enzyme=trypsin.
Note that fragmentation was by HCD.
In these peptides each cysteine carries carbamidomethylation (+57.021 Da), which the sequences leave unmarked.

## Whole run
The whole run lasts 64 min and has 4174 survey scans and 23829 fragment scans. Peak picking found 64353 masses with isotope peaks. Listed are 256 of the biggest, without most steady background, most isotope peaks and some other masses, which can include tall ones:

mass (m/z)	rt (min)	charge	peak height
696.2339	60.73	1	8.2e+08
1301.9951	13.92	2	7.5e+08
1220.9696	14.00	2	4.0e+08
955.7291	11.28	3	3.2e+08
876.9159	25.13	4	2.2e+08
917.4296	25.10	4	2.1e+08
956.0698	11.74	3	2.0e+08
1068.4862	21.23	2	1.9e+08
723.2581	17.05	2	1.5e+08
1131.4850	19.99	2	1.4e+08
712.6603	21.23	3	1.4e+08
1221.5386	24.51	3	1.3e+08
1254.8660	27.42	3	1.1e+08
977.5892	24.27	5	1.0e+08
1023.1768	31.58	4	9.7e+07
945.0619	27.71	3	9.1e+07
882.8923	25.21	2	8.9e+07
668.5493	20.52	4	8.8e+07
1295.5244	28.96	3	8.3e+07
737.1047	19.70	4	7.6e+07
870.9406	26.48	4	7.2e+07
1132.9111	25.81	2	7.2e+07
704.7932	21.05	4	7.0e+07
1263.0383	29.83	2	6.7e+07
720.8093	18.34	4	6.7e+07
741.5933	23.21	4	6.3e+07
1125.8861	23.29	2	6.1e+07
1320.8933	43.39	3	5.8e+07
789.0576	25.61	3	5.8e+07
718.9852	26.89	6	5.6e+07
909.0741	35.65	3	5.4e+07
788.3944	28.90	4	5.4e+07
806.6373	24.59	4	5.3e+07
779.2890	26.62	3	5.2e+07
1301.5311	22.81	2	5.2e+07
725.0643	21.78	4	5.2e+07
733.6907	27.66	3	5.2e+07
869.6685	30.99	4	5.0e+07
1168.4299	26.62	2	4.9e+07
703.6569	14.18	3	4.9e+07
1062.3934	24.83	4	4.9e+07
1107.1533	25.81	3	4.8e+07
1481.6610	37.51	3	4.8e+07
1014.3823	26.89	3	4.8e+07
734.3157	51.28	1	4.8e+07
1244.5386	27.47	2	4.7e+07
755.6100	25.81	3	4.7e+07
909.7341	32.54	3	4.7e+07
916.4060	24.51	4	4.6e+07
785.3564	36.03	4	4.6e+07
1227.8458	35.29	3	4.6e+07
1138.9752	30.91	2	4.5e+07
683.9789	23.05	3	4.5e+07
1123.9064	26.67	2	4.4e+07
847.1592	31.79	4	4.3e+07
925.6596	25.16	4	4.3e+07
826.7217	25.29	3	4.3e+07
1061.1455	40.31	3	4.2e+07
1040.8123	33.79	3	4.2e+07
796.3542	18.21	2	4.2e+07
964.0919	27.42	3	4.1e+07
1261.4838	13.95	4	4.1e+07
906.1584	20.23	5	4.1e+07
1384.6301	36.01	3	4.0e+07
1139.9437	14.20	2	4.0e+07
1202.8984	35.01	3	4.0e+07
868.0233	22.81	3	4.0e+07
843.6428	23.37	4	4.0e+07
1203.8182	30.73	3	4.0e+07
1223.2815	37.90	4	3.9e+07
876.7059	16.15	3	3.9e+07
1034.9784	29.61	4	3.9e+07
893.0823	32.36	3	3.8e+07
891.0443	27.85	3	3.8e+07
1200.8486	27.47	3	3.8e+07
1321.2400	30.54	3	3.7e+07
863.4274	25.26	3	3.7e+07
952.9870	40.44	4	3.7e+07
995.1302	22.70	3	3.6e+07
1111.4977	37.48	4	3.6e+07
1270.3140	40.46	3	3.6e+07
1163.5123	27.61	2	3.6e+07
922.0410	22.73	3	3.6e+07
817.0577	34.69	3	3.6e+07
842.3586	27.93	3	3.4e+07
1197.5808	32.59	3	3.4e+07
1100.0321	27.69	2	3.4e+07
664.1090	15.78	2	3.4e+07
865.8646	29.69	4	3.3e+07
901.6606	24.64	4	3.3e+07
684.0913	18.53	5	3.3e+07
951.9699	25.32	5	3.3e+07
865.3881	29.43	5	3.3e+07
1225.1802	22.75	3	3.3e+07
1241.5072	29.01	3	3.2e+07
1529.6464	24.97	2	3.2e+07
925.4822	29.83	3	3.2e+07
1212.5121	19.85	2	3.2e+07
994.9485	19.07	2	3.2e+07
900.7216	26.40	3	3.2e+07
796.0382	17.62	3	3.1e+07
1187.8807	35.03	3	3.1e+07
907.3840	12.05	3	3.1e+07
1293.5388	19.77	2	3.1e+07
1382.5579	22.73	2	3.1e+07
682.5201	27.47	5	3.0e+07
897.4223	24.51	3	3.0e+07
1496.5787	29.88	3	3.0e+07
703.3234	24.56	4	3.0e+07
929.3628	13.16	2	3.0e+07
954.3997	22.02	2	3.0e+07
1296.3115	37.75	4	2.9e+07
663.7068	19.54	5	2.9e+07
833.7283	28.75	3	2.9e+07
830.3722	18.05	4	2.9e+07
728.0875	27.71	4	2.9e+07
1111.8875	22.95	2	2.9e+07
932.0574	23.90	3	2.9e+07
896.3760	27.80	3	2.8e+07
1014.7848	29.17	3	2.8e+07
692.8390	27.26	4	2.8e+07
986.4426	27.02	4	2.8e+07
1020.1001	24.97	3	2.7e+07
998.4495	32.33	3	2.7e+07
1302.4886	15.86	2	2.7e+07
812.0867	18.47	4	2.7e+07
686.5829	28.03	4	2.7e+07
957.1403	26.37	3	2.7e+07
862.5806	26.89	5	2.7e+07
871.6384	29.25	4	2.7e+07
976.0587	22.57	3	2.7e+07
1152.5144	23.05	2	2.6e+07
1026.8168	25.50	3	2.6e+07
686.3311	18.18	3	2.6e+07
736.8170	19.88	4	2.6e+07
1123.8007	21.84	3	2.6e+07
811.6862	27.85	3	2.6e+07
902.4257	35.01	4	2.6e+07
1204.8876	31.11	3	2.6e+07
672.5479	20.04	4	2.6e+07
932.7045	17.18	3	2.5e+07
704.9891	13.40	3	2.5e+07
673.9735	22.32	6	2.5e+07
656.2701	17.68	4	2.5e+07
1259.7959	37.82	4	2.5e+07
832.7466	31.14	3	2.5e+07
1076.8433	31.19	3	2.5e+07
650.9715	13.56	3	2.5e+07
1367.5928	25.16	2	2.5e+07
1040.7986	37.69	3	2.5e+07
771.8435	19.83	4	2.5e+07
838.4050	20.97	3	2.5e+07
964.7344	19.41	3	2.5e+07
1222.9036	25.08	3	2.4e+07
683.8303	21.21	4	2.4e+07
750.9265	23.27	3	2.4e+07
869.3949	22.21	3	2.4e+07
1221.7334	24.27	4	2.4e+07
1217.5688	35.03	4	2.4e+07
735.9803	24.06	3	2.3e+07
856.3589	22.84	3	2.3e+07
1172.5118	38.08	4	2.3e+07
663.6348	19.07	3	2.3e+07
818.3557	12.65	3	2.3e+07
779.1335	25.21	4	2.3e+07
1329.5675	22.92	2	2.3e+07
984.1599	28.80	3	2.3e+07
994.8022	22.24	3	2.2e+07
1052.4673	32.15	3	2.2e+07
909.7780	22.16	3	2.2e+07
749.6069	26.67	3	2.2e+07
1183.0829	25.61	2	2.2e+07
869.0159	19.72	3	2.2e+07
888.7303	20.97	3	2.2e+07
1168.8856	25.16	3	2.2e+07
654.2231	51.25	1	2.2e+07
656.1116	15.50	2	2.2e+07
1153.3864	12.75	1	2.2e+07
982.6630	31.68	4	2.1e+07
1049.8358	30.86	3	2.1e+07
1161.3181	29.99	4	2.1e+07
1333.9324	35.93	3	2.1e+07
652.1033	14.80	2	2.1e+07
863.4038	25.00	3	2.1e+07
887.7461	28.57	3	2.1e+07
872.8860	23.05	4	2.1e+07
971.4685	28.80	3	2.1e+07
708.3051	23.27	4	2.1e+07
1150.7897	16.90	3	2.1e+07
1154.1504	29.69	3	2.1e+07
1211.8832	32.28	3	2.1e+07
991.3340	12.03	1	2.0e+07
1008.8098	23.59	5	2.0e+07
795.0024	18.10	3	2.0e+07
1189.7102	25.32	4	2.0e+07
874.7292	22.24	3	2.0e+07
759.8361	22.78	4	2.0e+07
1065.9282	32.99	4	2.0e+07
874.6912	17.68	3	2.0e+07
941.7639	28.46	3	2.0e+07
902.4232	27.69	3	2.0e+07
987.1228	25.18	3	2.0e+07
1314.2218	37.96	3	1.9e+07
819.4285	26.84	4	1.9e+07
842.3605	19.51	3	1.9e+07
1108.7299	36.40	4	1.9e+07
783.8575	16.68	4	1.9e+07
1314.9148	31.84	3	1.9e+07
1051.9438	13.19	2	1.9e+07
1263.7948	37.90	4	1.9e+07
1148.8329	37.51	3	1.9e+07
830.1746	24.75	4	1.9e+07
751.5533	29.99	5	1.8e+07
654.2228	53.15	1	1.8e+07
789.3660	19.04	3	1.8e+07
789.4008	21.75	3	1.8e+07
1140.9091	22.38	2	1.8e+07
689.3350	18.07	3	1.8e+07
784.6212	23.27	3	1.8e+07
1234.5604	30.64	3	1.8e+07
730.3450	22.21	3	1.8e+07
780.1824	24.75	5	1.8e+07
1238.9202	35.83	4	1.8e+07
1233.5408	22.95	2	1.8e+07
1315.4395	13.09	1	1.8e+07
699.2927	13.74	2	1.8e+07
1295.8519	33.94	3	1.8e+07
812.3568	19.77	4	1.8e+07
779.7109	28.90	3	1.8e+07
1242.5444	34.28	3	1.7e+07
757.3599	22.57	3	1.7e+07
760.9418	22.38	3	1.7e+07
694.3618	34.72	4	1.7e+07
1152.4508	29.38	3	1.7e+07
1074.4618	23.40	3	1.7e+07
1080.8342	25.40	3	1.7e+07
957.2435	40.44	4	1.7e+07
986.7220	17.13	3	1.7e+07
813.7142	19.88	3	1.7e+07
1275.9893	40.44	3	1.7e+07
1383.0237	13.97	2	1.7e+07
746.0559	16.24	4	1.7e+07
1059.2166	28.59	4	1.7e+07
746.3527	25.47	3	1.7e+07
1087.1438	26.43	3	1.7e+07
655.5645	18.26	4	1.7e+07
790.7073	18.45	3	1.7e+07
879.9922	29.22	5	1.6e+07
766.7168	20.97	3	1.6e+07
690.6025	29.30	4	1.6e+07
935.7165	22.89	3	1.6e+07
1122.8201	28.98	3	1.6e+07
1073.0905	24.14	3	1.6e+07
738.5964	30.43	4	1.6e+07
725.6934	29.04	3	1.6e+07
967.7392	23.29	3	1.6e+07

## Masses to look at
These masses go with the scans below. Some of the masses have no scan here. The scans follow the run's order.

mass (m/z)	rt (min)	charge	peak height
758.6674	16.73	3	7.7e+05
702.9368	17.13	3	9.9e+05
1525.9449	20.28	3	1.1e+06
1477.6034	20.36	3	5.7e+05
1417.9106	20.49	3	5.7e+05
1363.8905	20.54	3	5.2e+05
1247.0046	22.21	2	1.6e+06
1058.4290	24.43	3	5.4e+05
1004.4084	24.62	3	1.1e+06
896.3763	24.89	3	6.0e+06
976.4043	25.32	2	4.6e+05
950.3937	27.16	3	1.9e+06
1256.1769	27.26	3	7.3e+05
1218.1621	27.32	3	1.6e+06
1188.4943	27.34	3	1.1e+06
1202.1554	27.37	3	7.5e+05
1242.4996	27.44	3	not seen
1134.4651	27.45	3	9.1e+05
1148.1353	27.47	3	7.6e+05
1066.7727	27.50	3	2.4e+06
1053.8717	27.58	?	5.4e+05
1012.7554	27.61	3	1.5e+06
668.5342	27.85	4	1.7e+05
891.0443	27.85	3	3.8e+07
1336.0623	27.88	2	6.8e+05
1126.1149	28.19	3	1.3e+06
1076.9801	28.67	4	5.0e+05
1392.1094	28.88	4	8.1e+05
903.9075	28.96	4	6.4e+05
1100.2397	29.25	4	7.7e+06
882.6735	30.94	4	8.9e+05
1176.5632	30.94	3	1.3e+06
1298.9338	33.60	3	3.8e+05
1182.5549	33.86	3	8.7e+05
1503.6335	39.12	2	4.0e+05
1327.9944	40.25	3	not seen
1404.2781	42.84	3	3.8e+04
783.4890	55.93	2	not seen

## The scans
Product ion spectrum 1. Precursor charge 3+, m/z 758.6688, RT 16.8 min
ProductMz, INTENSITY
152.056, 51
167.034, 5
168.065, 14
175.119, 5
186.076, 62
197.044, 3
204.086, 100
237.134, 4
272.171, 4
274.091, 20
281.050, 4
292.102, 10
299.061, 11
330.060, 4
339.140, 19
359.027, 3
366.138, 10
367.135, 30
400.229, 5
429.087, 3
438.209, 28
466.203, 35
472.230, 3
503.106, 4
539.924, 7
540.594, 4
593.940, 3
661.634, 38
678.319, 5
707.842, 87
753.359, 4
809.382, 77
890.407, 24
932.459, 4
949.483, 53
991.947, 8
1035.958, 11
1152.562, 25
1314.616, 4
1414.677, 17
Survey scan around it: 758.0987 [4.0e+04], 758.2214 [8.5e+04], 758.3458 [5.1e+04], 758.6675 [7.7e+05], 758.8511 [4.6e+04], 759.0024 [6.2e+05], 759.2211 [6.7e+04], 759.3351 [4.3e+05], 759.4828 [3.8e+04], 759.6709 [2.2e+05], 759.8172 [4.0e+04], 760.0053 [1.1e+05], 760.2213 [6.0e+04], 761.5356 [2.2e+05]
Sequences that fit: {"GGDHVPVS(+859.31)HEQPR": "90%"}
Assigned peaks: [(204.086, "HexNAc oxonium"), (707.842, "Y0^2"), (809.382, "Y1^2"), (186.076, "HexNAc-H2O oxonium"), (949.483, "y(8)"), (466.203, "b(5)"), (367.135, "b(4)"), (438.209, "a(5)"), (274.091, "NeuAc-H2O oxonium"), (339.140, "a(4)"), (1414.677, "Y0"), (168.065, "HexNAc-2H2O oxonium"), (292.102, "NeuAc oxonium"), (366.138, "HexHexNAc oxonium"), (539.924, "Y1^3"), (400.229, "y(3)"), (175.119, "y(1)"), (678.319, "internal PVSHEQ"), (237.134, "internal HV"), (753.359, "y(6)"), (272.171, "y(2)"), (932.459, "y(8)-NH3"), (472.230, "Y0^3")]

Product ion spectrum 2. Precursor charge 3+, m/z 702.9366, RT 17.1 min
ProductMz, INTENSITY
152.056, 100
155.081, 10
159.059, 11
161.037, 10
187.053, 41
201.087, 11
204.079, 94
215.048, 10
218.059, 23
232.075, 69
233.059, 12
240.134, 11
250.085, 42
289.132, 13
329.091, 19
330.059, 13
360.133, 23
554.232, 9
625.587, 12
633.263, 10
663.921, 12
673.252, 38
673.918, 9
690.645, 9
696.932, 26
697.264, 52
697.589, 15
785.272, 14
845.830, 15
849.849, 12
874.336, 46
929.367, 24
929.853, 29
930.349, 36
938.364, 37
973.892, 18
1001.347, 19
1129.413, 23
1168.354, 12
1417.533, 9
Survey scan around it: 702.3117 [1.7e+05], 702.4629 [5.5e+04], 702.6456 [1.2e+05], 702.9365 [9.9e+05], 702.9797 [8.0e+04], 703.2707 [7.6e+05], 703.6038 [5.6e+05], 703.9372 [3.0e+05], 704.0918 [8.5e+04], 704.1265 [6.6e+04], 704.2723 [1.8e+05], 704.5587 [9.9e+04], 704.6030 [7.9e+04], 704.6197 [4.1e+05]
Sequences that fit: {"CAQGCICKGASEKCSCCA": "99%"}
Assigned peaks: [(204.079, "a(2)"), (232.075, "b(2)"), (697.264, "precursor-NH3^3"), (874.336, "y(15)^2"), (250.085, "y(2)"), (938.364, "y(16)^2"), (930.349, "y(16)-NH3^2 isotope"), (929.853, "y(16)-NH3^2"), (696.932, "precursor-H2O^3"), (929.367, "b(16)^2"), (1129.413, "y(10)"), (218.059, "internal GC"), (360.133, "b(3)"), (1001.347, "y(8)"), (973.892, "y(17)^2"), (845.830, "y(14)^2"), (785.272, "y(6)"), (289.132, "internal CK"), (1417.533, "y(12)")]

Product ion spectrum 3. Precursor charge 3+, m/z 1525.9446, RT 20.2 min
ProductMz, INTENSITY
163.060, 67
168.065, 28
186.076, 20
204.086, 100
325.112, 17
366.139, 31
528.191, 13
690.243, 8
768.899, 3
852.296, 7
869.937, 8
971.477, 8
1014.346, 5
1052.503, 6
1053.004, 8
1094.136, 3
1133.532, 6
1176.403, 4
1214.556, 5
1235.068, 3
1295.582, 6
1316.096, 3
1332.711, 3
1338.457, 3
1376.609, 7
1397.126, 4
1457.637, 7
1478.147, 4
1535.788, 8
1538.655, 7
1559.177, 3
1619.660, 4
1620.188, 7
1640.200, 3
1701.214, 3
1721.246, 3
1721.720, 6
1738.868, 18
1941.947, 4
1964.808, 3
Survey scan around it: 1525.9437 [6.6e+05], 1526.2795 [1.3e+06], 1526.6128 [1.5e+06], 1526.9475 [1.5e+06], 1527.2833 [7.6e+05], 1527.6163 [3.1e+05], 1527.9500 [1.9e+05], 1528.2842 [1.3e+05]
Sequences that fit: no peptide assigned

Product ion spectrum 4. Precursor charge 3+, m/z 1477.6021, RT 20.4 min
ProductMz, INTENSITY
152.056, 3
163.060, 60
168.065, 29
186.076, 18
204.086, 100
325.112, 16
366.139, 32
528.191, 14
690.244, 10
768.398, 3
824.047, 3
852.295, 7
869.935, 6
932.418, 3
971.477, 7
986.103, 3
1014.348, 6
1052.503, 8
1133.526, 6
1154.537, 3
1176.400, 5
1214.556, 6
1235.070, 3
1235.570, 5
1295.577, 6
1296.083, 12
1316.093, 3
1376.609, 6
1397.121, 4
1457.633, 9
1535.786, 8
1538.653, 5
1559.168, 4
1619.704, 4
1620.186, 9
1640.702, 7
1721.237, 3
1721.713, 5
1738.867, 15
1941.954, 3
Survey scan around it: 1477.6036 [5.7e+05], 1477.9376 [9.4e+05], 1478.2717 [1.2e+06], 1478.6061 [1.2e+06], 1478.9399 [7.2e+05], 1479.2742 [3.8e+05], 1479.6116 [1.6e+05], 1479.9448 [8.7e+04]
Sequences that fit: unknown

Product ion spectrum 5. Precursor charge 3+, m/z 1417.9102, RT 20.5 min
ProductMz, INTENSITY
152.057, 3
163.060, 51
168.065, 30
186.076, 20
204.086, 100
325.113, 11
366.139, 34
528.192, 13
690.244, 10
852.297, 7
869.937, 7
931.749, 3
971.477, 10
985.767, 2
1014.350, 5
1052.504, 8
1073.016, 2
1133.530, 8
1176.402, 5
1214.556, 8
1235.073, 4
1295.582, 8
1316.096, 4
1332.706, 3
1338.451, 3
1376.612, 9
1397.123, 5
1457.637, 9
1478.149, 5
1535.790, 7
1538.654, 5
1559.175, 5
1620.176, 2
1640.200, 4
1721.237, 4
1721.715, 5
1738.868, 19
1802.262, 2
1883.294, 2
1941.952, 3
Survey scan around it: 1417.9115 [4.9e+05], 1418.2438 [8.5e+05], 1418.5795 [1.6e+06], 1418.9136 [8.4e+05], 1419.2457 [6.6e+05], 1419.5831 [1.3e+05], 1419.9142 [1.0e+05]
Sequences that fit: unknown

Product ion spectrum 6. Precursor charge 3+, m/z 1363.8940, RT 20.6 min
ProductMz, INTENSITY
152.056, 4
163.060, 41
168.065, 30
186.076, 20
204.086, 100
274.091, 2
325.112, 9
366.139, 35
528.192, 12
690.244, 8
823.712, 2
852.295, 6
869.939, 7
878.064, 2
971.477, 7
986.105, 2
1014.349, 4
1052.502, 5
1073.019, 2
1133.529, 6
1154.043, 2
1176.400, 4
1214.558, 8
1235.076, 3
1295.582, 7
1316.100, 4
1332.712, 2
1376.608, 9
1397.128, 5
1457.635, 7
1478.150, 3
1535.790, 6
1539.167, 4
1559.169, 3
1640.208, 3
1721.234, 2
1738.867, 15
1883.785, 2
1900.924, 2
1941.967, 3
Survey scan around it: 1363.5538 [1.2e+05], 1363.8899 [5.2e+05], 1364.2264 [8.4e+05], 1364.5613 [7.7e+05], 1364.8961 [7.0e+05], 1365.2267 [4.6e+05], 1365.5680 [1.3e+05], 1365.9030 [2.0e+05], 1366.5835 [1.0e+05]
Sequences that fit: none found

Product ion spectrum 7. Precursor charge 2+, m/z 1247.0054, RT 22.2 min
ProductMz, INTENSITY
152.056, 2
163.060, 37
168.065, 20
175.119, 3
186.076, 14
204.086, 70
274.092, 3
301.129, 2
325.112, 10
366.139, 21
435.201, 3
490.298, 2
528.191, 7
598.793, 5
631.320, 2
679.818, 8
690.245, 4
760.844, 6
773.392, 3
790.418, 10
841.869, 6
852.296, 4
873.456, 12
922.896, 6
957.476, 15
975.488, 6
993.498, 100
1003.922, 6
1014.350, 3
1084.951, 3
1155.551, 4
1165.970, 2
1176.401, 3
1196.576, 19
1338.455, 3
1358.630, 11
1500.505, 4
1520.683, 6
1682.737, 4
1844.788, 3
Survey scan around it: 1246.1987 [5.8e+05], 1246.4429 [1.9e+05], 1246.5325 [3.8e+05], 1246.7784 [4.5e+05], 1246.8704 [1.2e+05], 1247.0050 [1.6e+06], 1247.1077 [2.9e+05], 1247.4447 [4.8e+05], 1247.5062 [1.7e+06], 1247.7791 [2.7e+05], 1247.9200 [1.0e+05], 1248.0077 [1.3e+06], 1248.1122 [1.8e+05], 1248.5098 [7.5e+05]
Sequences that fit: unassigned

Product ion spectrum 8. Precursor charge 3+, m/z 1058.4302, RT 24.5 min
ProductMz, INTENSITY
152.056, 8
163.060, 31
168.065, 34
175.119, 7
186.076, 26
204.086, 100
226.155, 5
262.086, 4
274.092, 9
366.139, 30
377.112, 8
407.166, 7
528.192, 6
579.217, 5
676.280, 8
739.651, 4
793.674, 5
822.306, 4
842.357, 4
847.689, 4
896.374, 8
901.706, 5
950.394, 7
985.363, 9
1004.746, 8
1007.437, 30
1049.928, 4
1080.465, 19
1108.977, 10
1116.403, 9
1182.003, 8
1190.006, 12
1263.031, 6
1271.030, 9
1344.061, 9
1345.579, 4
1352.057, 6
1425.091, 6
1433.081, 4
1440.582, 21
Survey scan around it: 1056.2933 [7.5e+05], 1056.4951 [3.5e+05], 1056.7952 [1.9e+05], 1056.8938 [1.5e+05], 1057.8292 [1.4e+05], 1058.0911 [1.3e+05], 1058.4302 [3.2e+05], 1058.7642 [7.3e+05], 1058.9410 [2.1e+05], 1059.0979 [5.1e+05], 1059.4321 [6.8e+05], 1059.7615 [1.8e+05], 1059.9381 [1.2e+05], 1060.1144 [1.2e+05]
Sequences that fit: {"TCDWLPKPNM(+15.99)SASCK, glycosylated (about 1362 Da of glycan, composition uncertain)": "90%"}
Assigned peaks: [(204.086, "HexNAc oxonium"), (168.065, "HexNAc-2H2O oxonium"), (366.139, "HexHexNAc oxonium"), (1007.437, "Y1^2"), (186.076, "HexNAc-H2O oxonium"), (1080.465, "Y1+Fuc^2"), (1190.006, "Y3^2"), (1108.977, "Y2^2"), (1271.030, "Y4^2"), (377.112, "b(3)"), (676.280, "b(5)"), (1182.003, "Y2+Fuc^2"), (407.166, "y(7)^2"), (528.192, "Hex2HexNAc oxonium"), (1352.057, "Y5^2"), (793.674, "Y3^3"), (901.706, "Y5^3"), (226.155, "internal PK"), (739.651, "Y2^3"), (262.086, "b(2)"), (847.689, "Y4^3")]

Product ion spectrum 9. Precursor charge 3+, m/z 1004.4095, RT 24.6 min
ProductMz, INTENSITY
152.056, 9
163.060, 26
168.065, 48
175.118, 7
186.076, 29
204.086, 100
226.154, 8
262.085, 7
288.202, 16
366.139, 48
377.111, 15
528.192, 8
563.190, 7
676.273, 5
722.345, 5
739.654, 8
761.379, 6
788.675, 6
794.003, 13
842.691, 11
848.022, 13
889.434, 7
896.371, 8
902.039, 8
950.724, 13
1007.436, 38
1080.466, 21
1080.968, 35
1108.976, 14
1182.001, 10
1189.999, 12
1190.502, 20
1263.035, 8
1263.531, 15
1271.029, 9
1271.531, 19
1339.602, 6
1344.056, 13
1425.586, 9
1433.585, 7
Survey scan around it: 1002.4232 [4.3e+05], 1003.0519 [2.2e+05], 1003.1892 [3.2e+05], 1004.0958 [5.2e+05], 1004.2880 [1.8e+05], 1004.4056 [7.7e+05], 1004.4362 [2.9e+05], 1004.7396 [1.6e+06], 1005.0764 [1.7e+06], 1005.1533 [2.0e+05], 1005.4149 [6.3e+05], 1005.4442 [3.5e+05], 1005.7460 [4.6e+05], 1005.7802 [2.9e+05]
Sequences that fit: {"TCDWLPKPN(+1200.43)M(+15.99)SASCK": "90%"}
Assigned peaks: [(204.086, "HexNAc oxonium"), (366.139, "HexHexNAc oxonium"), (168.065, "HexNAc-2H2O oxonium"), (1007.436, "Y1^2"), (1080.968, "Y1+Fuc^2 isotope"), (186.076, "HexNAc-H2O oxonium"), (1080.466, "Y1+Fuc^2"), (1190.502, "Y3^2 isotope"), (1271.531, "Y4^2 isotope"), (377.111, "b(3)"), (1108.976, "Y2^2"), (1189.999, "Y3^2"), (1182.001, "Y2+Fuc^2"), (1271.029, "Y4^2"), (226.154, "internal PK"), (739.654, "Y2^3"), (528.192, "Hex2HexNAc oxonium"), (563.190, "b(4)"), (262.085, "b(2)"), (676.273, "b(5)")]

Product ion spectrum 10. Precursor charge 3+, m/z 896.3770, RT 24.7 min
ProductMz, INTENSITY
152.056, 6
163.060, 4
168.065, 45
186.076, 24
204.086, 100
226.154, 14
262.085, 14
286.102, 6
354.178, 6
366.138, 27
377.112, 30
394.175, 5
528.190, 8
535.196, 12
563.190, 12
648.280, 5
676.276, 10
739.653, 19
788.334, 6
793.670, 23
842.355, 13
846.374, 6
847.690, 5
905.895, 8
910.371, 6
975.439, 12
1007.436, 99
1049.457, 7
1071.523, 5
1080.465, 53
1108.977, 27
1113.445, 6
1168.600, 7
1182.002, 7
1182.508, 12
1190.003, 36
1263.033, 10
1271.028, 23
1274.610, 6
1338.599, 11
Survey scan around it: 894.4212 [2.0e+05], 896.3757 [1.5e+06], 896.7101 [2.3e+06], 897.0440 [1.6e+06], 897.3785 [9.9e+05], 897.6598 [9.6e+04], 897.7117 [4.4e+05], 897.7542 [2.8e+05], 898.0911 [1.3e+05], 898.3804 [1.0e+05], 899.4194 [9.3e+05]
Sequences that fit: {"TCDWLPKPN(+876.32)M(+15.99)SASCK": "90%"}
Assigned peaks: [(204.086, "HexNAc oxonium"), (1007.436, "Y1^2"), (1080.465, "Y1+Fuc^2"), (168.065, "HexNAc-2H2O oxonium"), (1190.003, "Y3^2"), (377.112, "b(3)"), (1108.977, "Y2^2"), (366.138, "HexHexNAc oxonium"), (186.076, "HexNAc-H2O oxonium"), (1271.028, "Y4^2"), (793.670, "Y3^3"), (739.653, "Y2^3"), (262.085, "b(2)"), (226.154, "internal PK"), (563.190, "b(4)"), (1182.508, "Y2+Fuc^2 isotope"), (535.196, "a(4)"), (676.276, "b(5)"), (905.895, "Y0^2"), (528.190, "Hex2HexNAc oxonium"), (1182.002, "Y2+Fuc^2"), (788.334, "Y2+Fuc^3"), (846.374, "y(14)-H2O^2"), (910.371, "y(8)"), (847.690, "Y4^3"), (394.175, "y(3)"), (648.280, "a(5)"), (1071.523, "y(10)-CH4SO")]

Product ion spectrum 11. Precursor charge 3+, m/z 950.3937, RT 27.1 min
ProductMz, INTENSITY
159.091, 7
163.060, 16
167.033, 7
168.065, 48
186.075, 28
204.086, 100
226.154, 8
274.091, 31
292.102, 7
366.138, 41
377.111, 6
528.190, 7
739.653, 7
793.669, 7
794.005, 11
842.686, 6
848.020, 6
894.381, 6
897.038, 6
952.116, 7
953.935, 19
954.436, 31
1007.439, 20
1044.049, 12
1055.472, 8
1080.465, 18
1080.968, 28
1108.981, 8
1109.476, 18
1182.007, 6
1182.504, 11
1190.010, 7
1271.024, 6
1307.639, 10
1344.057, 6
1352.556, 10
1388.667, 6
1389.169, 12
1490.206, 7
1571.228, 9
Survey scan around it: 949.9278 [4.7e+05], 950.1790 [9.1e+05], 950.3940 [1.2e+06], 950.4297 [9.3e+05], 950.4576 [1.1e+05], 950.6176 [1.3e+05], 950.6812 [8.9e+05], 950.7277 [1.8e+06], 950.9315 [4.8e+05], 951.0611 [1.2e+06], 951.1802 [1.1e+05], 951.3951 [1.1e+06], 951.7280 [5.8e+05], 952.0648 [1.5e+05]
Sequences that fit: unidentified

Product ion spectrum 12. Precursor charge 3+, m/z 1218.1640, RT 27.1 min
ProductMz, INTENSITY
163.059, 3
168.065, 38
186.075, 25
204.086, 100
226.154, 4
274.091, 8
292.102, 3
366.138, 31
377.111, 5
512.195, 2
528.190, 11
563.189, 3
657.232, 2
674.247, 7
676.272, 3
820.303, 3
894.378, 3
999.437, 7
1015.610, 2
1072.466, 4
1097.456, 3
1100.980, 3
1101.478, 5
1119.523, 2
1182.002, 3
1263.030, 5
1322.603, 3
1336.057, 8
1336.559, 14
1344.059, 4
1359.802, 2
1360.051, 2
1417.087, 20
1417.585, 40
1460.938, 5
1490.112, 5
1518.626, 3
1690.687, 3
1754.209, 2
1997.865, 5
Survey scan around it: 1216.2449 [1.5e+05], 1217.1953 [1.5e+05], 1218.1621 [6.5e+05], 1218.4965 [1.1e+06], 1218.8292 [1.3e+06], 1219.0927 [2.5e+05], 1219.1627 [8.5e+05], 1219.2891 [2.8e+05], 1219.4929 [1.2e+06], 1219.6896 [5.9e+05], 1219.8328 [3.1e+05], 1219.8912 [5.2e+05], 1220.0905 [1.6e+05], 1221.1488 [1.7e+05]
Sequences that fit: {"TCDWLPKPN(+1856.66)MSASCK isolated at M+1": "90%"}
Assigned peaks: [(204.086, "HexNAc oxonium"), (168.065, "HexNAc-2H2O oxonium"), (366.138, "HexHexNAc oxonium"), (186.075, "HexNAc-H2O oxonium"), (528.190, "Hex2HexNAc oxonium"), (274.091, "NeuAc-H2O oxonium"), (999.437, "Y1^2"), (1263.030, "Y4^2"), (1101.478, "Y2^2 isotope"), (1997.865, "Y1"), (377.111, "b(3)"), (226.154, "internal PK"), (1072.466, "Y1+Fuc^2"), (1344.059, "Y5^2"), (1182.002, "Y3^2"), (894.378, "y(8)"), (563.189, "b(4)"), (1100.980, "Y2^2"), (676.272, "b(5)"), (292.102, "NeuAc oxonium"), (1119.523, "y(10)"), (512.195, "HexHexNAcFuc oxonium"), (657.232, "HexHexNAcNeuAc oxonium")]

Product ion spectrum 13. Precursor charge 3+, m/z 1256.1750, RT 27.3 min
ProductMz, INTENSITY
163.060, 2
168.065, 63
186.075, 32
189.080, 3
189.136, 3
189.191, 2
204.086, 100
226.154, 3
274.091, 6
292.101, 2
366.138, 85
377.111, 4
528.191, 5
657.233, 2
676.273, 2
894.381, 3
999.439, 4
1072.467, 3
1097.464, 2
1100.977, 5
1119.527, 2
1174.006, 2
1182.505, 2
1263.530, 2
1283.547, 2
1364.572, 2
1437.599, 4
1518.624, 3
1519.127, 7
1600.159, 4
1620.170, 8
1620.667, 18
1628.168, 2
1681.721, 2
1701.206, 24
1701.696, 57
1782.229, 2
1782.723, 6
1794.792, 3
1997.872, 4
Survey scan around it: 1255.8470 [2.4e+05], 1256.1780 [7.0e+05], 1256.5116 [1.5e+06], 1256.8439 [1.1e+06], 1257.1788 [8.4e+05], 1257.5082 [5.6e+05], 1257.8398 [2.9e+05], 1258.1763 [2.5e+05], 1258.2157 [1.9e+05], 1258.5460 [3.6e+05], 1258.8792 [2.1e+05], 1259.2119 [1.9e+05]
Sequences that fit: {"TCDWLPKPNMSASCK carrying about 1972 Da of N-glycan of unsettled composition": "90%"}
Assigned peaks: [(204.086, "HexNAc oxonium"), (366.138, "HexHexNAc oxonium"), (168.065, "HexNAc-2H2O oxonium"), (186.075, "HexNAc-H2O oxonium"), (1100.977, "Y2^2"), (528.191, "Hex2HexNAc oxonium"), (999.439, "Y1^2"), (1997.872, "Y1"), (377.111, "b(3)"), (894.381, "y(8)"), (1794.792, "Y0"), (226.154, "internal PK"), (189.080, "y(3)-NH3^2"), (1072.467, "Y1+Fuc^2"), (1174.006, "Y2+Fuc^2"), (1119.527, "y(10)"), (676.273, "b(5)")]

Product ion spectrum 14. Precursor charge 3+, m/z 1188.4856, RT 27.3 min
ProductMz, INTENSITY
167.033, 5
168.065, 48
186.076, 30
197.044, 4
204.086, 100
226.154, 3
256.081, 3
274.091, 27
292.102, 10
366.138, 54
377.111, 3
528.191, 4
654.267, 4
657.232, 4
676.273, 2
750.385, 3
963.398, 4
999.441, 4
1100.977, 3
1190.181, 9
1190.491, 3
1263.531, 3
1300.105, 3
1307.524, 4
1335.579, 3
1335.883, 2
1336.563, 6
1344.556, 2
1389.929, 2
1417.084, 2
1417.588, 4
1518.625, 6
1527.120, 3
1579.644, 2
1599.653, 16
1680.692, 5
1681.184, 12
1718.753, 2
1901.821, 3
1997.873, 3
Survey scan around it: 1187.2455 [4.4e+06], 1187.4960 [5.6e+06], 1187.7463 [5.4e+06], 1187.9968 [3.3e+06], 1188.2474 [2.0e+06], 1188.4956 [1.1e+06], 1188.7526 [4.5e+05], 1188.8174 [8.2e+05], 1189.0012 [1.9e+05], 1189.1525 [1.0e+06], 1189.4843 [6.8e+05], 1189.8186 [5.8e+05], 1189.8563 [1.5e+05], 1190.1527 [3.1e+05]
Sequences that fit: not identified

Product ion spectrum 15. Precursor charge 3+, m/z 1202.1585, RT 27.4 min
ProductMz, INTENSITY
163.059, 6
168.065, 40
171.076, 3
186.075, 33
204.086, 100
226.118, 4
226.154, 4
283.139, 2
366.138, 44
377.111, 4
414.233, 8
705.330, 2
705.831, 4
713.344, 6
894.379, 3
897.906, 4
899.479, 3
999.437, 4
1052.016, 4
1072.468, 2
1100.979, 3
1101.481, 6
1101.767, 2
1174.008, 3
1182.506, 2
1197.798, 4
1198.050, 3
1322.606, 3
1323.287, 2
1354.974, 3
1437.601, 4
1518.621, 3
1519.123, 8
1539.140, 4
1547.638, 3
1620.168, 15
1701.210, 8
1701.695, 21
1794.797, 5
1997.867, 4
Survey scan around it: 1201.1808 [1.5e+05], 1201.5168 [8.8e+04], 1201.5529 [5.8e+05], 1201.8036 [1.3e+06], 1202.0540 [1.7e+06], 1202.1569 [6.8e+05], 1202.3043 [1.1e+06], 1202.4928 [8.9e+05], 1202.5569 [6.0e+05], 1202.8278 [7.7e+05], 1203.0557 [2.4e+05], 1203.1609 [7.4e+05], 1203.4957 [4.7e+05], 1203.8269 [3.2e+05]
Sequences that fit: no confident match

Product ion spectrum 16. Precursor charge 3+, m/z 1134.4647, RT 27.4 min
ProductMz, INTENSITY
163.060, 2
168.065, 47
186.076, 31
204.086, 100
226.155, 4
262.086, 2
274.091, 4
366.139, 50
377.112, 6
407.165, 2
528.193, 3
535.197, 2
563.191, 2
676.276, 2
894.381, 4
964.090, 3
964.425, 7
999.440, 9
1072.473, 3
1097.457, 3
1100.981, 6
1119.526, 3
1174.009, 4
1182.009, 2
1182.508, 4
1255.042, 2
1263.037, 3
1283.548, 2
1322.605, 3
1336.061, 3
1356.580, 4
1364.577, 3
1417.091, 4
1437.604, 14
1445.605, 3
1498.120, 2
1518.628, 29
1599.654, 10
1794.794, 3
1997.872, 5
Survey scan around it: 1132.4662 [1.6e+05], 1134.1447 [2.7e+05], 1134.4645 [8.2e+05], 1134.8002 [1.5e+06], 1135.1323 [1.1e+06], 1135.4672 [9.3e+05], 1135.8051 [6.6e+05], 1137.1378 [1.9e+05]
Sequences that fit: {"TCDWLPKPNMSASCK with an N-glycan of about 1607 Da, composition not settled": "90%"}
Assigned peaks: [(204.086, "HexNAc oxonium"), (366.139, "HexHexNAc oxonium"), (168.065, "HexNAc-2H2O oxonium"), (186.076, "HexNAc-H2O oxonium"), (999.440, "Y1^2"), (1100.981, "Y2^2"), (377.112, "b(3)"), (1997.872, "Y1"), (1182.508, "Y3^2 isotope"), (226.155, "internal PK"), (894.381, "y(8)"), (1174.009, "Y2+Fuc^2"), (1263.037, "Y4^2"), (1119.526, "y(10)"), (1072.473, "Y1+Fuc^2"), (1794.794, "Y0"), (528.193, "Hex2HexNAc oxonium"), (676.276, "b(5)"), (1182.009, "Y3^2"), (262.086, "b(2)"), (535.197, "a(4)"), (563.191, "b(4)")]

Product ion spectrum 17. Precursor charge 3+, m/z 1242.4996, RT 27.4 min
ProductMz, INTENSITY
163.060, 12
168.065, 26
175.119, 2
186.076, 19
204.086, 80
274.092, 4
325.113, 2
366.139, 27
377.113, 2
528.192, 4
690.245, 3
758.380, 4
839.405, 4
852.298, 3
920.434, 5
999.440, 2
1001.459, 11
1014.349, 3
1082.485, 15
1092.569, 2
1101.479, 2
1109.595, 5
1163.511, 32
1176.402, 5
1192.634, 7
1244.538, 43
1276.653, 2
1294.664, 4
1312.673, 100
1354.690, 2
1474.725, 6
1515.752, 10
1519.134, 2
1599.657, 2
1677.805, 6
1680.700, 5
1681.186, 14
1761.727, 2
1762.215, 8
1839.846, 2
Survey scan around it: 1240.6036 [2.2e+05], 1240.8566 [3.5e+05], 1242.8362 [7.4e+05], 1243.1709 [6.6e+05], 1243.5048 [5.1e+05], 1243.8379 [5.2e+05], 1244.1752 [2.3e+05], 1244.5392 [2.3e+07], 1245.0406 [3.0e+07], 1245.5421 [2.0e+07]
Sequences that fit: no peptide assigned

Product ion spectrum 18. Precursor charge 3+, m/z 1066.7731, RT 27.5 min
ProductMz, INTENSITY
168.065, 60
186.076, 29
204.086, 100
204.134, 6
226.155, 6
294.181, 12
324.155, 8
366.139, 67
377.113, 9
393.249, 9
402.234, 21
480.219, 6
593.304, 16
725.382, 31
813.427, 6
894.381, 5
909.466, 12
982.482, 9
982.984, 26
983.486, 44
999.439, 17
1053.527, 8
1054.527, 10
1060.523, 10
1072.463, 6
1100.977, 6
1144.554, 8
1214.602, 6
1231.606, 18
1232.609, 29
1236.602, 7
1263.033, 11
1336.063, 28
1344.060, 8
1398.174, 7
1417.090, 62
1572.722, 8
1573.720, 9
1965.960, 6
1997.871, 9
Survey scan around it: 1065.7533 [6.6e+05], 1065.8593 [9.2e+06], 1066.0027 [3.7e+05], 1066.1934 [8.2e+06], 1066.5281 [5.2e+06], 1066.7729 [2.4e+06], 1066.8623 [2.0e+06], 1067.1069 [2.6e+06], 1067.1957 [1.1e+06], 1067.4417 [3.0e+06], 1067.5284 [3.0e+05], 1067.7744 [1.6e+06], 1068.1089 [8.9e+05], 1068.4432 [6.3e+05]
Sequences that fit: {"TCDWLPKPN(+1403.51)MSASCK": "90%"}
Assigned peaks: [(204.086, "HexNAc oxonium"), (366.139, "HexHexNAc oxonium"), (168.065, "HexNAc-2H2O oxonium"), (186.076, "HexNAc-H2O oxonium"), (1232.609, "y(11)"), (999.439, "Y1^2"), (1263.033, "Y4^2"), (1997.871, "Y1"), (377.113, "b(3)"), (1344.060, "Y5^2"), (1072.463, "Y1+Fuc^2"), (1100.977, "Y2^2"), (226.155, "internal PK"), (1214.602, "y(11)-H2O"), (894.381, "y(8)")]

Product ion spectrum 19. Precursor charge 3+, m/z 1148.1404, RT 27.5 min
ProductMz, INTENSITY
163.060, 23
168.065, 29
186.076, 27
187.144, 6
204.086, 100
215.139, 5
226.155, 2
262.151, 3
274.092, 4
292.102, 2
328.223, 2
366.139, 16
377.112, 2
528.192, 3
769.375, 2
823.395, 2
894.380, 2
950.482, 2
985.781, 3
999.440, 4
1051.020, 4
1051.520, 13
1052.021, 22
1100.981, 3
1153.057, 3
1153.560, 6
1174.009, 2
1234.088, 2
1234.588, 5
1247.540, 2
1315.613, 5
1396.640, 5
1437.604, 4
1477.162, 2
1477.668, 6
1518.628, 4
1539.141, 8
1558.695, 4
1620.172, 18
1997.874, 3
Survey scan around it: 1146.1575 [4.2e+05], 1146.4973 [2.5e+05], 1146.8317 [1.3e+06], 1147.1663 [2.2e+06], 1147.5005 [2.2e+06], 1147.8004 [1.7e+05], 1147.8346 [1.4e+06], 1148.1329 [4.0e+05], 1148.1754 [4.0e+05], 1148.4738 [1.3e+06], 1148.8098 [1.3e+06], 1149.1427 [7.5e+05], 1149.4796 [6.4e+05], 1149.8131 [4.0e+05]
Sequences that fit: none found

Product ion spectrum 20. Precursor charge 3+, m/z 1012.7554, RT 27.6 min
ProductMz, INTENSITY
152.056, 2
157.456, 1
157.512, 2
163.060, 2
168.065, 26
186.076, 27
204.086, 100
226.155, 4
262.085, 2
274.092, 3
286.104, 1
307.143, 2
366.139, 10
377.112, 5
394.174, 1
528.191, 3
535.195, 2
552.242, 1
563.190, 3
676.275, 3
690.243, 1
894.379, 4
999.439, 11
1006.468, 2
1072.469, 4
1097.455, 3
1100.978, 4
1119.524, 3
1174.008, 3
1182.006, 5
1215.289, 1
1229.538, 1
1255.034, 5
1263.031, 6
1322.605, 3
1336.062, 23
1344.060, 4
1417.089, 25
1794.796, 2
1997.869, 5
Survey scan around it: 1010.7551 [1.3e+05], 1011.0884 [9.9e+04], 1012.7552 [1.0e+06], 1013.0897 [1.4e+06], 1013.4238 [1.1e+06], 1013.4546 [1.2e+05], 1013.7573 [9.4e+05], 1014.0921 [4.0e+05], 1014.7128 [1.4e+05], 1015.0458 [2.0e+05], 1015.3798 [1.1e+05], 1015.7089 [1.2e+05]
Sequences that fit: {"TCDWLPKPN(+1241.45)MSASCK": "90%"}
Assigned peaks: [(204.086, "HexNAc oxonium"), (186.076, "HexNAc-H2O oxonium"), (168.065, "HexNAc-2H2O oxonium"), (999.439, "Y1^2"), (366.139, "HexHexNAc oxonium"), (1263.031, "Y4^2"), (1997.869, "Y1"), (377.112, "b(3)"), (1182.006, "Y3^2"), (1100.978, "Y2^2"), (1072.469, "Y1+Fuc^2"), (894.379, "y(8)"), (226.155, "internal PK"), (1344.060, "Y5^2"), (1174.008, "Y2+Fuc^2"), (563.190, "b(4)"), (528.191, "Hex2HexNAc oxonium"), (676.275, "b(5)"), (1119.524, "y(10)"), (1794.796, "Y0"), (535.195, "a(4)"), (262.085, "b(2)"), (307.143, "y(2)"), (552.242, "y(5)"), (394.174, "y(3)")]

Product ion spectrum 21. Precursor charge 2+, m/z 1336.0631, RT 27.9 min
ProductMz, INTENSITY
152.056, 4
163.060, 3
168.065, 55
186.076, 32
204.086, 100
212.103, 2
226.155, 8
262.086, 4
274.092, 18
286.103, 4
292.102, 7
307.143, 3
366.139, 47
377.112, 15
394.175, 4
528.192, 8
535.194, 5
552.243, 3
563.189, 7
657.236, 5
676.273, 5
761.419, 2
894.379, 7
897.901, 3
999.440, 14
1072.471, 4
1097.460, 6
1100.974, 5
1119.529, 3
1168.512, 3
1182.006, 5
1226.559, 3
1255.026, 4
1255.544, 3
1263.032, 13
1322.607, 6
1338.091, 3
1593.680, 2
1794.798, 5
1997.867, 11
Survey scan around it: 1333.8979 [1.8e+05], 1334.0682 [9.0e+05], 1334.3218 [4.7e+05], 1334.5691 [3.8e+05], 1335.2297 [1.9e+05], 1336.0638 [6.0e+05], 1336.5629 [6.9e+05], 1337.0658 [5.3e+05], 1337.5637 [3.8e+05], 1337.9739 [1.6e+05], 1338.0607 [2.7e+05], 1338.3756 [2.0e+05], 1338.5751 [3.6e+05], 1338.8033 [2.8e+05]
Sequences that fit: {"TCDWLPKPNMSASCK carrying about 876 Da of N-glycan of unsettled composition": "90%"}
Assigned peaks: [(204.086, "HexNAc oxonium"), (168.065, "HexNAc-2H2O oxonium"), (366.139, "HexHexNAc oxonium"), (186.076, "HexNAc-H2O oxonium"), (377.112, "b(3)"), (999.440, "Y1^2"), (1263.032, "Y4^2"), (1997.867, "Y1"), (528.192, "Hex2HexNAc oxonium"), (226.155, "internal PK"), (894.379, "y(8)"), (563.189, "b(4)"), (676.273, "b(5)"), (1100.974, "Y2^2"), (1182.006, "Y3^2"), (1794.798, "Y0"), (535.194, "a(4)"), (1072.471, "Y1+Fuc^2"), (394.175, "y(3)"), (262.086, "b(2)"), (307.143, "y(2)"), (897.901, "Y0^2"), (1119.529, "y(10)"), (552.243, "y(5)"), (212.103, "internal PN")]

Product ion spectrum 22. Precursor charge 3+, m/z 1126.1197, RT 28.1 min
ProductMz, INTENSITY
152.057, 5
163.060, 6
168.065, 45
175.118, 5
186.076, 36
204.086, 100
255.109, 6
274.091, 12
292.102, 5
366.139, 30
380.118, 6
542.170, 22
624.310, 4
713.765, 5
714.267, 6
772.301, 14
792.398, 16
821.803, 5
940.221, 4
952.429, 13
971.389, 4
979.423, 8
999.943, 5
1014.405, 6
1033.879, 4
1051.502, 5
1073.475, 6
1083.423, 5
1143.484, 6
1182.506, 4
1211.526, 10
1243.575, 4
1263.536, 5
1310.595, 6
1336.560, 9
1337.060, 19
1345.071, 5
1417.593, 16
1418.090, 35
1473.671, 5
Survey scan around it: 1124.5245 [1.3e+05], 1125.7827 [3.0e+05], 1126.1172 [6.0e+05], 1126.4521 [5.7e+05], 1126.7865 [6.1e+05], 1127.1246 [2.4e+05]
Sequences that fit: unknown

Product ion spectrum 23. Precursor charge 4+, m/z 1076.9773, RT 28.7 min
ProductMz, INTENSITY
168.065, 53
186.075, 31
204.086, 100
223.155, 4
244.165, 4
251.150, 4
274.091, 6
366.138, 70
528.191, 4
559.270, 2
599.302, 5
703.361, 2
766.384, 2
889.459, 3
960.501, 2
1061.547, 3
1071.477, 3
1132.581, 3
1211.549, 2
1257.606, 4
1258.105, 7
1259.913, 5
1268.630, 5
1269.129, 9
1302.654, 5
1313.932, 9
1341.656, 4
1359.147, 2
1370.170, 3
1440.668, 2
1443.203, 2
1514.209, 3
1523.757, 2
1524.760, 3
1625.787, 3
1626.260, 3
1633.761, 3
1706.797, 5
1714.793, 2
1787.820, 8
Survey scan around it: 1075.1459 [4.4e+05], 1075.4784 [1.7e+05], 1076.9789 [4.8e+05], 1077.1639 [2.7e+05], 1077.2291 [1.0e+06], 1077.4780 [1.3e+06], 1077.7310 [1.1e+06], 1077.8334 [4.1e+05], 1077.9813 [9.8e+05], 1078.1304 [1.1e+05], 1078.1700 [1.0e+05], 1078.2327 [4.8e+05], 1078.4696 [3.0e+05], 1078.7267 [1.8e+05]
Sequences that fit: {"HIWSLEISNKPNVSEPEEPK carrying about 1972 Da of N-glycan of unsettled composition": "90%"}
Assigned peaks: [(204.086, "HexNAc oxonium"), (366.138, "HexHexNAc oxonium"), (168.065, "HexNAc-2H2O oxonium"), (186.075, "HexNAc-H2O oxonium"), (1269.129, "Y1^2 isotope"), (1268.630, "Y1^2"), (599.302, "y(5)"), (223.155, "a(2)"), (1341.656, "Y1+Fuc^2"), (244.165, "y(2)"), (528.191, "Hex2HexNAc oxonium"), (251.150, "b(2)"), (1370.170, "Y2^2"), (766.384, "b(6)"), (1443.203, "Y2+Fuc^2")]

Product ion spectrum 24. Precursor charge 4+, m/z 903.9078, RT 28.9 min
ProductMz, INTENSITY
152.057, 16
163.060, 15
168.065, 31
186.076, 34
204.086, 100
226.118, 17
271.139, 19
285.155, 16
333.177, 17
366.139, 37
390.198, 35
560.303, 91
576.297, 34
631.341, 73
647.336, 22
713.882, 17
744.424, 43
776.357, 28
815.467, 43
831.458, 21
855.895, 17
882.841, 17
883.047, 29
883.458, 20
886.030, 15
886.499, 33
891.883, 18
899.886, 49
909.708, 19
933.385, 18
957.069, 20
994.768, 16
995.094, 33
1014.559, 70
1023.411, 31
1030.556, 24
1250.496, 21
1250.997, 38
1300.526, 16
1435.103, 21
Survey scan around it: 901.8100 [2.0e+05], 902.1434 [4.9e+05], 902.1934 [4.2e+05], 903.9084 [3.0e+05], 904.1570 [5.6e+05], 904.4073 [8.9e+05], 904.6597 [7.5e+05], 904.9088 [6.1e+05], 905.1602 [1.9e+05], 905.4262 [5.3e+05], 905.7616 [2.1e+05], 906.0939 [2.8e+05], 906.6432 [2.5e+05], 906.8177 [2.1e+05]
Sequences that fit: {"GSEGSP(+15.99)GHP(+15.99)GQP(+15.99)GP(+15.99)PGPP(+15.99)GAP(+15.99)GPCCGGVGAAAIAGIGGEK": "10%", "GSEGSP(+15.99)GHP(+15.99)GQP(+15.99)GPP(+15.99)GP(+15.99)PGAP(+15.99)GPCCGGVGAAAIAGIGGEK": "10%", "GSEGSP(+15.99)GHP(+15.99)GQP(+15.99)GPPGP(+15.99)P(+15.99)GAP(+15.99)GPCCGGVGAAAIAGIGGEK": "10%", "GSEGSP(+15.99)GHP(+15.99)GQP(+15.99)GP(+15.99)P(+15.99)GPPGAP(+15.99)GPCCGGVGAAAIAGIGGEK": "10%"}
Assigned peaks under the best match: [(560.303, "y(6)"), (631.341, "y(7)"), (1014.559, "y(12)"), (899.886, "b(20)^2"), (744.424, "y(8)"), (815.467, "y(9)"), (1250.997, "b(27)^2 isotope"), (390.198, "y(4)"), (886.499, "y(10)"), (1023.411, "b(11)"), (1250.496, "b(27)^2"), (1435.103, "b(32)^2"), (271.139, "internal GGVG"), (333.177, "y(3)"), (285.155, "internal GVGA")]

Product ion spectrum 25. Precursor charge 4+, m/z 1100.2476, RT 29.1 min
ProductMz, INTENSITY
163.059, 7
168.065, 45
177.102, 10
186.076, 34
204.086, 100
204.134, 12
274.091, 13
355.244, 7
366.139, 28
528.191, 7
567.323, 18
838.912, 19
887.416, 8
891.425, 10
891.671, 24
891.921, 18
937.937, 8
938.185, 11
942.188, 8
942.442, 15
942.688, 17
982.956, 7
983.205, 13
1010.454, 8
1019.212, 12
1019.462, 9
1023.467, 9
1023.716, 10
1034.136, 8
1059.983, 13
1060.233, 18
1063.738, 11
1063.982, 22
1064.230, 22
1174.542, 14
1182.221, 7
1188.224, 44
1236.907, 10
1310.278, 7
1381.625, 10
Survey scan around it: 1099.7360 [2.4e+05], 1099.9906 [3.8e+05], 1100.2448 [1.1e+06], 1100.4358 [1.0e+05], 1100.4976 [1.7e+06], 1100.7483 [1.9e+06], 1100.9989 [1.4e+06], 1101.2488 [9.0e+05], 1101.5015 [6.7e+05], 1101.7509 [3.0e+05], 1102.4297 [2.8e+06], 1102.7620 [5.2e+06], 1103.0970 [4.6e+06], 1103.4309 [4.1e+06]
Sequences that fit: no reliable match

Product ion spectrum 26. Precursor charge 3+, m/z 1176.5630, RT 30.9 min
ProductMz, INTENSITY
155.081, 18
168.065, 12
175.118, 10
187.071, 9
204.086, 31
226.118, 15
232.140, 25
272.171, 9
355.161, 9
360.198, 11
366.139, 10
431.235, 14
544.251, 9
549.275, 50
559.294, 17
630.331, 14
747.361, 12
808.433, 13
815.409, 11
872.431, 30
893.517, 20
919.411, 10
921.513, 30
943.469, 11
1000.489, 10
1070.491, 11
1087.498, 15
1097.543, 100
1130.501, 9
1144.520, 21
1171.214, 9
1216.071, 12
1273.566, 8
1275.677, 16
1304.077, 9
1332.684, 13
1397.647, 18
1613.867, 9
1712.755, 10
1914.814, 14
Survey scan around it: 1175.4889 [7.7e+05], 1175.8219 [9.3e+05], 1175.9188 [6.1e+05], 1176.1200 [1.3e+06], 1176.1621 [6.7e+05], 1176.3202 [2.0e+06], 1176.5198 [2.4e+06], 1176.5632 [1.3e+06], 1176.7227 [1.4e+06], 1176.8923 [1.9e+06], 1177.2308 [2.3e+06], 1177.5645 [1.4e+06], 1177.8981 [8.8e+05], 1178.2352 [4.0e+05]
Sequences that fit: {"ESPRPLQLPGAEGPAISDGEEGGGEPGAGGGAAGAAGAGR": "90%"}
Assigned peaks: [(1097.543, "y(15)"), (549.275, "y(15)^2"), (921.513, "b(8)"), (872.431, "y(12)"), (232.140, "y(2)"), (893.517, "a(8)"), (155.081, "internal PG"), (1397.647, "y(19)"), (559.294, "y(7)"), (1275.677, "b(12)"), (226.118, "internal PGA"), (431.235, "y(5)"), (630.331, "y(8)"), (1914.814, "y(24)"), (808.433, "b(7)"), (1332.684, "b(13)"), (1216.071, "b(25)^2"), (943.469, "y(13)"), (360.198, "y(4)"), (815.409, "y(11)"), (1000.489, "y(14)"), (1712.755, "y(22)"), (175.118, "y(1)"), (187.071, "internal EG"), (1304.077, "y(32)^2"), (1613.867, "b(16)"), (355.161, "internal PGAE")]

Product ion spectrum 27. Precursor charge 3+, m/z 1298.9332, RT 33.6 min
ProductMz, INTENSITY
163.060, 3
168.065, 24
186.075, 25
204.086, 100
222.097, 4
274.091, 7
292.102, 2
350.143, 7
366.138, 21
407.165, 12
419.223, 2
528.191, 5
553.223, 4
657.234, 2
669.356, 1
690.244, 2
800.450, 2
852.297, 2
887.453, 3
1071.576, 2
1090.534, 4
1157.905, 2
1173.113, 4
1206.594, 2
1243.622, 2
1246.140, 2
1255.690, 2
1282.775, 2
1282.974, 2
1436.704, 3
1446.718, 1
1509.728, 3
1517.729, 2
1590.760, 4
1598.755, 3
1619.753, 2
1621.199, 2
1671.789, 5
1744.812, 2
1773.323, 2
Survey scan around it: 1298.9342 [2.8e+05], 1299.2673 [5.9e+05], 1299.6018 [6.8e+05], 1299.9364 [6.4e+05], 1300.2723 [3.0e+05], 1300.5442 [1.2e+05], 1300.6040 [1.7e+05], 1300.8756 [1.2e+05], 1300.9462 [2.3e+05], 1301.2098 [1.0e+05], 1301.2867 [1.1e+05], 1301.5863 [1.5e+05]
Sequences that fit: {"SLTQGSLIVGDLAPVNGTSQGK carrying about 1753 Da of N-glycan of unsettled composition": "90%"}
Assigned peaks: [(204.086, "HexNAc oxonium"), (186.075, "HexNAc-H2O oxonium"), (168.065, "HexNAc-2H2O oxonium"), (366.138, "HexHexNAc oxonium"), (528.191, "Hex2HexNAc oxonium"), (1173.113, "Y1^2"), (1436.704, "Y4^2"), (887.453, "y(9)"), (1517.729, "Y5^2"), (1255.690, "b(13)"), (1246.140, "Y1+Fuc^2"), (1071.576, "b(11)"), (419.223, "y(4)"), (1243.622, "y(13)"), (800.450, "b(8)"), (669.356, "b(7)-H2O")]

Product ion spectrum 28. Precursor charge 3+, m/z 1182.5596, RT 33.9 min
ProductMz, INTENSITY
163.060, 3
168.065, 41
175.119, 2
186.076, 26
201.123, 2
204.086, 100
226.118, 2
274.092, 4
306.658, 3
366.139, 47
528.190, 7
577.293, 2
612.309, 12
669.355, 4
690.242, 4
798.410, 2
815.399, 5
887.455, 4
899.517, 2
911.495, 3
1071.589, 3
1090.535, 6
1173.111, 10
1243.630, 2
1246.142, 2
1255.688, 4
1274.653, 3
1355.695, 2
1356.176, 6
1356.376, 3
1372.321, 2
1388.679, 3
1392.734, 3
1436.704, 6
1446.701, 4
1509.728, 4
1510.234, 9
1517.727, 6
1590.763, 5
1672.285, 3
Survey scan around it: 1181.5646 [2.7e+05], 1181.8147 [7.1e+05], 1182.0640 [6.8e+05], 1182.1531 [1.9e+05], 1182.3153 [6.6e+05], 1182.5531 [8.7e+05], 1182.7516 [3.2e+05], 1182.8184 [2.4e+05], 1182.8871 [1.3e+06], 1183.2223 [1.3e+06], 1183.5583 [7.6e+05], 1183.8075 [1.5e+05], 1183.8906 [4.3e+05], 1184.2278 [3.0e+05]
Sequences that fit: {"SLTQGSLIVGDLAPVNGTSQGK carrying about 1404 Da of N-glycan of unsettled composition": "90%"}
Assigned peaks: [(204.086, "HexNAc oxonium"), (366.139, "HexHexNAc oxonium"), (168.065, "HexNAc-2H2O oxonium"), (186.076, "HexNAc-H2O oxonium"), (1173.111, "Y1^2"), (528.190, "Hex2HexNAc oxonium"), (1436.704, "Y4^2"), (1517.727, "Y5^2"), (887.455, "y(9)"), (1255.688, "b(13)"), (669.355, "b(7)-H2O"), (1274.653, "Y2^2"), (1246.142, "Y1+Fuc^2"), (577.293, "y(6)"), (1243.630, "y(13)"), (899.517, "b(9)"), (201.123, "b(2)")]

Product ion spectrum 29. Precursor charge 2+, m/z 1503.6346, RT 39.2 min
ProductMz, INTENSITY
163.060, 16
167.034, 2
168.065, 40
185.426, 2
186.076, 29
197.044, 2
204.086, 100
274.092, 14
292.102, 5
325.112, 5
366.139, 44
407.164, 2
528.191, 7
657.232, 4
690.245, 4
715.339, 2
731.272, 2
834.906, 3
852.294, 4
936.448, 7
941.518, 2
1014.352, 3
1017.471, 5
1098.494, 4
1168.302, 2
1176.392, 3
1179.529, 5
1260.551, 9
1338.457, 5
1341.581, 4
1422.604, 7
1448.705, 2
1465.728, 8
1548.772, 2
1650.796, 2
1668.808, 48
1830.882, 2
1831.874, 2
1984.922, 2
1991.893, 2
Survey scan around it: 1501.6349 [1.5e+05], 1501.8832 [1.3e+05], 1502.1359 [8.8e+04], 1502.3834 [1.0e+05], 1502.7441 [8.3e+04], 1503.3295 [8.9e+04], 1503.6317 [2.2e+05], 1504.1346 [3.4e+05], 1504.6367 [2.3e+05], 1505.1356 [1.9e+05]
Sequences that fit: no confident match

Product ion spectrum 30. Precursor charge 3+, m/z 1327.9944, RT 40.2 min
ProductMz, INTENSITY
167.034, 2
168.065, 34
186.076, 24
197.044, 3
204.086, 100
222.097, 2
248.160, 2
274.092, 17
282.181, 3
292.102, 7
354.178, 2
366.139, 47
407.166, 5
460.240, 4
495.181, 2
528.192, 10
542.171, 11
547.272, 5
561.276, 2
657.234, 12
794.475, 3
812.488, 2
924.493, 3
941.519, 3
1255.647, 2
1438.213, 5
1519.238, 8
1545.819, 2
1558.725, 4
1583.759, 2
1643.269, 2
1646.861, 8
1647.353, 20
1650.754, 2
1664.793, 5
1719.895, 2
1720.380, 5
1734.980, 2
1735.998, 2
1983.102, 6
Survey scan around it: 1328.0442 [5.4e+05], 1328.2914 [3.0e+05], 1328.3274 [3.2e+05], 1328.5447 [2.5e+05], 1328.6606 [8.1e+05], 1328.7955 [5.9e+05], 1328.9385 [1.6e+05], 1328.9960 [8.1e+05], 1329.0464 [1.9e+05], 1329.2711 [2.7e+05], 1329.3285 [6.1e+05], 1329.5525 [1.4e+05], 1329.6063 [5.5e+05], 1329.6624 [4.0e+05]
Sequences that fit: no reliable match

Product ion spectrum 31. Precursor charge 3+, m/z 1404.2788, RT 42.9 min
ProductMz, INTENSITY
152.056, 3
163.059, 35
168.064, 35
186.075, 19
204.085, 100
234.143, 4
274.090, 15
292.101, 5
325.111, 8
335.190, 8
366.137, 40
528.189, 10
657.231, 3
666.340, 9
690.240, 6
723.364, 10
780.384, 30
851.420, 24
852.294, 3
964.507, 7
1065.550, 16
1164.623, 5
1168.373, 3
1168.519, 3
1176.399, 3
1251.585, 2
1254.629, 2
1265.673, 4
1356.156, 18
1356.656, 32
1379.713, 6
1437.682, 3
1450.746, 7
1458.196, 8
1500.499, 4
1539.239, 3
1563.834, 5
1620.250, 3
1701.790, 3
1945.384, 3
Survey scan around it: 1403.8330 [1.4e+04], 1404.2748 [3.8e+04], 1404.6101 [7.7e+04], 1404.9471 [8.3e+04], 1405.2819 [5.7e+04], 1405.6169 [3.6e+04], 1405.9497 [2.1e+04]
Sequences that fit: {"TFNYNFSALANTVTLAGGPSFTSK with an N-glycan of about 1703 Da, composition not settled": "90%"}
Assigned peaks: [(204.085, "HexNAc oxonium"), (366.137, "HexHexNAc oxonium"), (168.064, "HexNAc-2H2O oxonium"), (1356.656, "Y1^2 isotope"), (780.384, "y(8)"), (851.420, "y(9)"), (186.075, "HexNAc-H2O oxonium"), (1356.156, "Y1^2"), (1065.550, "y(11)"), (723.364, "y(7)"), (528.189, "Hex2HexNAc oxonium"), (666.340, "y(6)"), (335.190, "y(3)"), (1450.746, "y(15)"), (964.507, "y(10)"), (1379.713, "y(14)"), (1164.623, "y(12)"), (1563.834, "y(16)"), (1265.673, "y(13)"), (234.143, "y(2)"), (1254.629, "Y0^2")]

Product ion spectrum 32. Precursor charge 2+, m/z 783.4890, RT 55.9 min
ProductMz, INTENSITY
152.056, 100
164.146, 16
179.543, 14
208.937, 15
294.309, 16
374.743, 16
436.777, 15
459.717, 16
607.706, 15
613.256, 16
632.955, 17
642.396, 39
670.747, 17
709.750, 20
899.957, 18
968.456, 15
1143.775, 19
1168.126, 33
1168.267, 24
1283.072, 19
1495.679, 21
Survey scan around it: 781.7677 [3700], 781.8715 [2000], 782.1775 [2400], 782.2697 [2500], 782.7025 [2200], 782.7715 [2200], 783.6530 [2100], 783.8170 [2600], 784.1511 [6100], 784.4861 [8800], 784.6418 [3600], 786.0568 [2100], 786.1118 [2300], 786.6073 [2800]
Sequences that fit: {"TLARLSVRPRQLR": "55%"}
Assigned peaks: [(642.396, "b(6)")]

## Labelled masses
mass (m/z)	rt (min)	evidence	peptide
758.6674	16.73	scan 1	GGDHVPVS(+859.31)HEQPR
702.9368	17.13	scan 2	CAQGCICKGASEKCSCCA
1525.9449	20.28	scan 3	not assigned
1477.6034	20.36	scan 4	not assigned
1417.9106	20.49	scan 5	not assigned
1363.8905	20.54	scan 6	not assigned
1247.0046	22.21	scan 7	not assigned
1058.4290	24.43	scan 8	TCDWLPKPNM(+15.99)SASCK carrying about 1362 Da of N-glycan of unsettled composition
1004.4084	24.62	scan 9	TCDWLPKPN(+1200.43)M(+15.99)SASCK
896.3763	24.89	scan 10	TCDWLPKPN(+876.32)M(+15.99)SASCK
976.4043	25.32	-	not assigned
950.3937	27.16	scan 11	not assigned
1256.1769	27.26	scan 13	TCDWLPKPNMSASCK, glycosylated (about 1972 Da of glycan, composition uncertain)
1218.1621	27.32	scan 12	TCDWLPKPN(+1856.66)MSASCK isolated at M+1
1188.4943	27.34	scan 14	not assigned
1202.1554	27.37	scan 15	not assigned
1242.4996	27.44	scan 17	not assigned
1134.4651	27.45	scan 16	TCDWLPKPNMSASCK plus an N-glycan near 1607 Da; its composition is open
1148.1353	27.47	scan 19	not assigned
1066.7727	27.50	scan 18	TCDWLPKPN(+1403.51)MSASCK
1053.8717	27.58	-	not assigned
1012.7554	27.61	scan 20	TCDWLPKPN(+1241.45)MSASCK
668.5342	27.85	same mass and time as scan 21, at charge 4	TCDWLPKPNMSASCK with an N-glycan of about 876 Da, composition not settled
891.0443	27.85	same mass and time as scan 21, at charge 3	TCDWLPKPNMSASCK, glycosylated (about 876 Da of glycan, composition uncertain)
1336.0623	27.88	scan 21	TCDWLPKPNMSASCK, glycosylated (about 876 Da of glycan, composition uncertain)
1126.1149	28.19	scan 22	not assigned
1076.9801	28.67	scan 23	HIWSLEISNKPNVSEPEEPK, glycosylated (about 1972 Da of glycan, composition uncertain)
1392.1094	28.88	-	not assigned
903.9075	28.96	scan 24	GSEGSP(+15.99)GHP(+15.99)GQP(+15.99)GP(+15.99)PGPP(+15.99)GAP(+15.99)GPCCGGVGAAAIAGIGGEK (only a guess)
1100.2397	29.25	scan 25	not assigned
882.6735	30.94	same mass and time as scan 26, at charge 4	ESPRPLQLPGAEGPAISDGEEGGGEPGAGGGAAGAAGAGR
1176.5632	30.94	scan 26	ESPRPLQLPGAEGPAISDGEEGGGEPGAGGGAAGAAGAGR
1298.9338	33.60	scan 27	SLTQGSLIVGDLAPVNGTSQGK with an N-glycan of about 1753 Da, composition not settled
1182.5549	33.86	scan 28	SLTQGSLIVGDLAPVNGTSQGK, glycosylated (about 1404 Da of glycan, composition uncertain)
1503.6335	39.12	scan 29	not assigned
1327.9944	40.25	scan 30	not assigned
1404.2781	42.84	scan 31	TFNYNFSALANTVTLAGGPSFTSK with an N-glycan of about 1703 Da, composition not settled
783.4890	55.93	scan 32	TLARLSVRPRQLR (uncertain)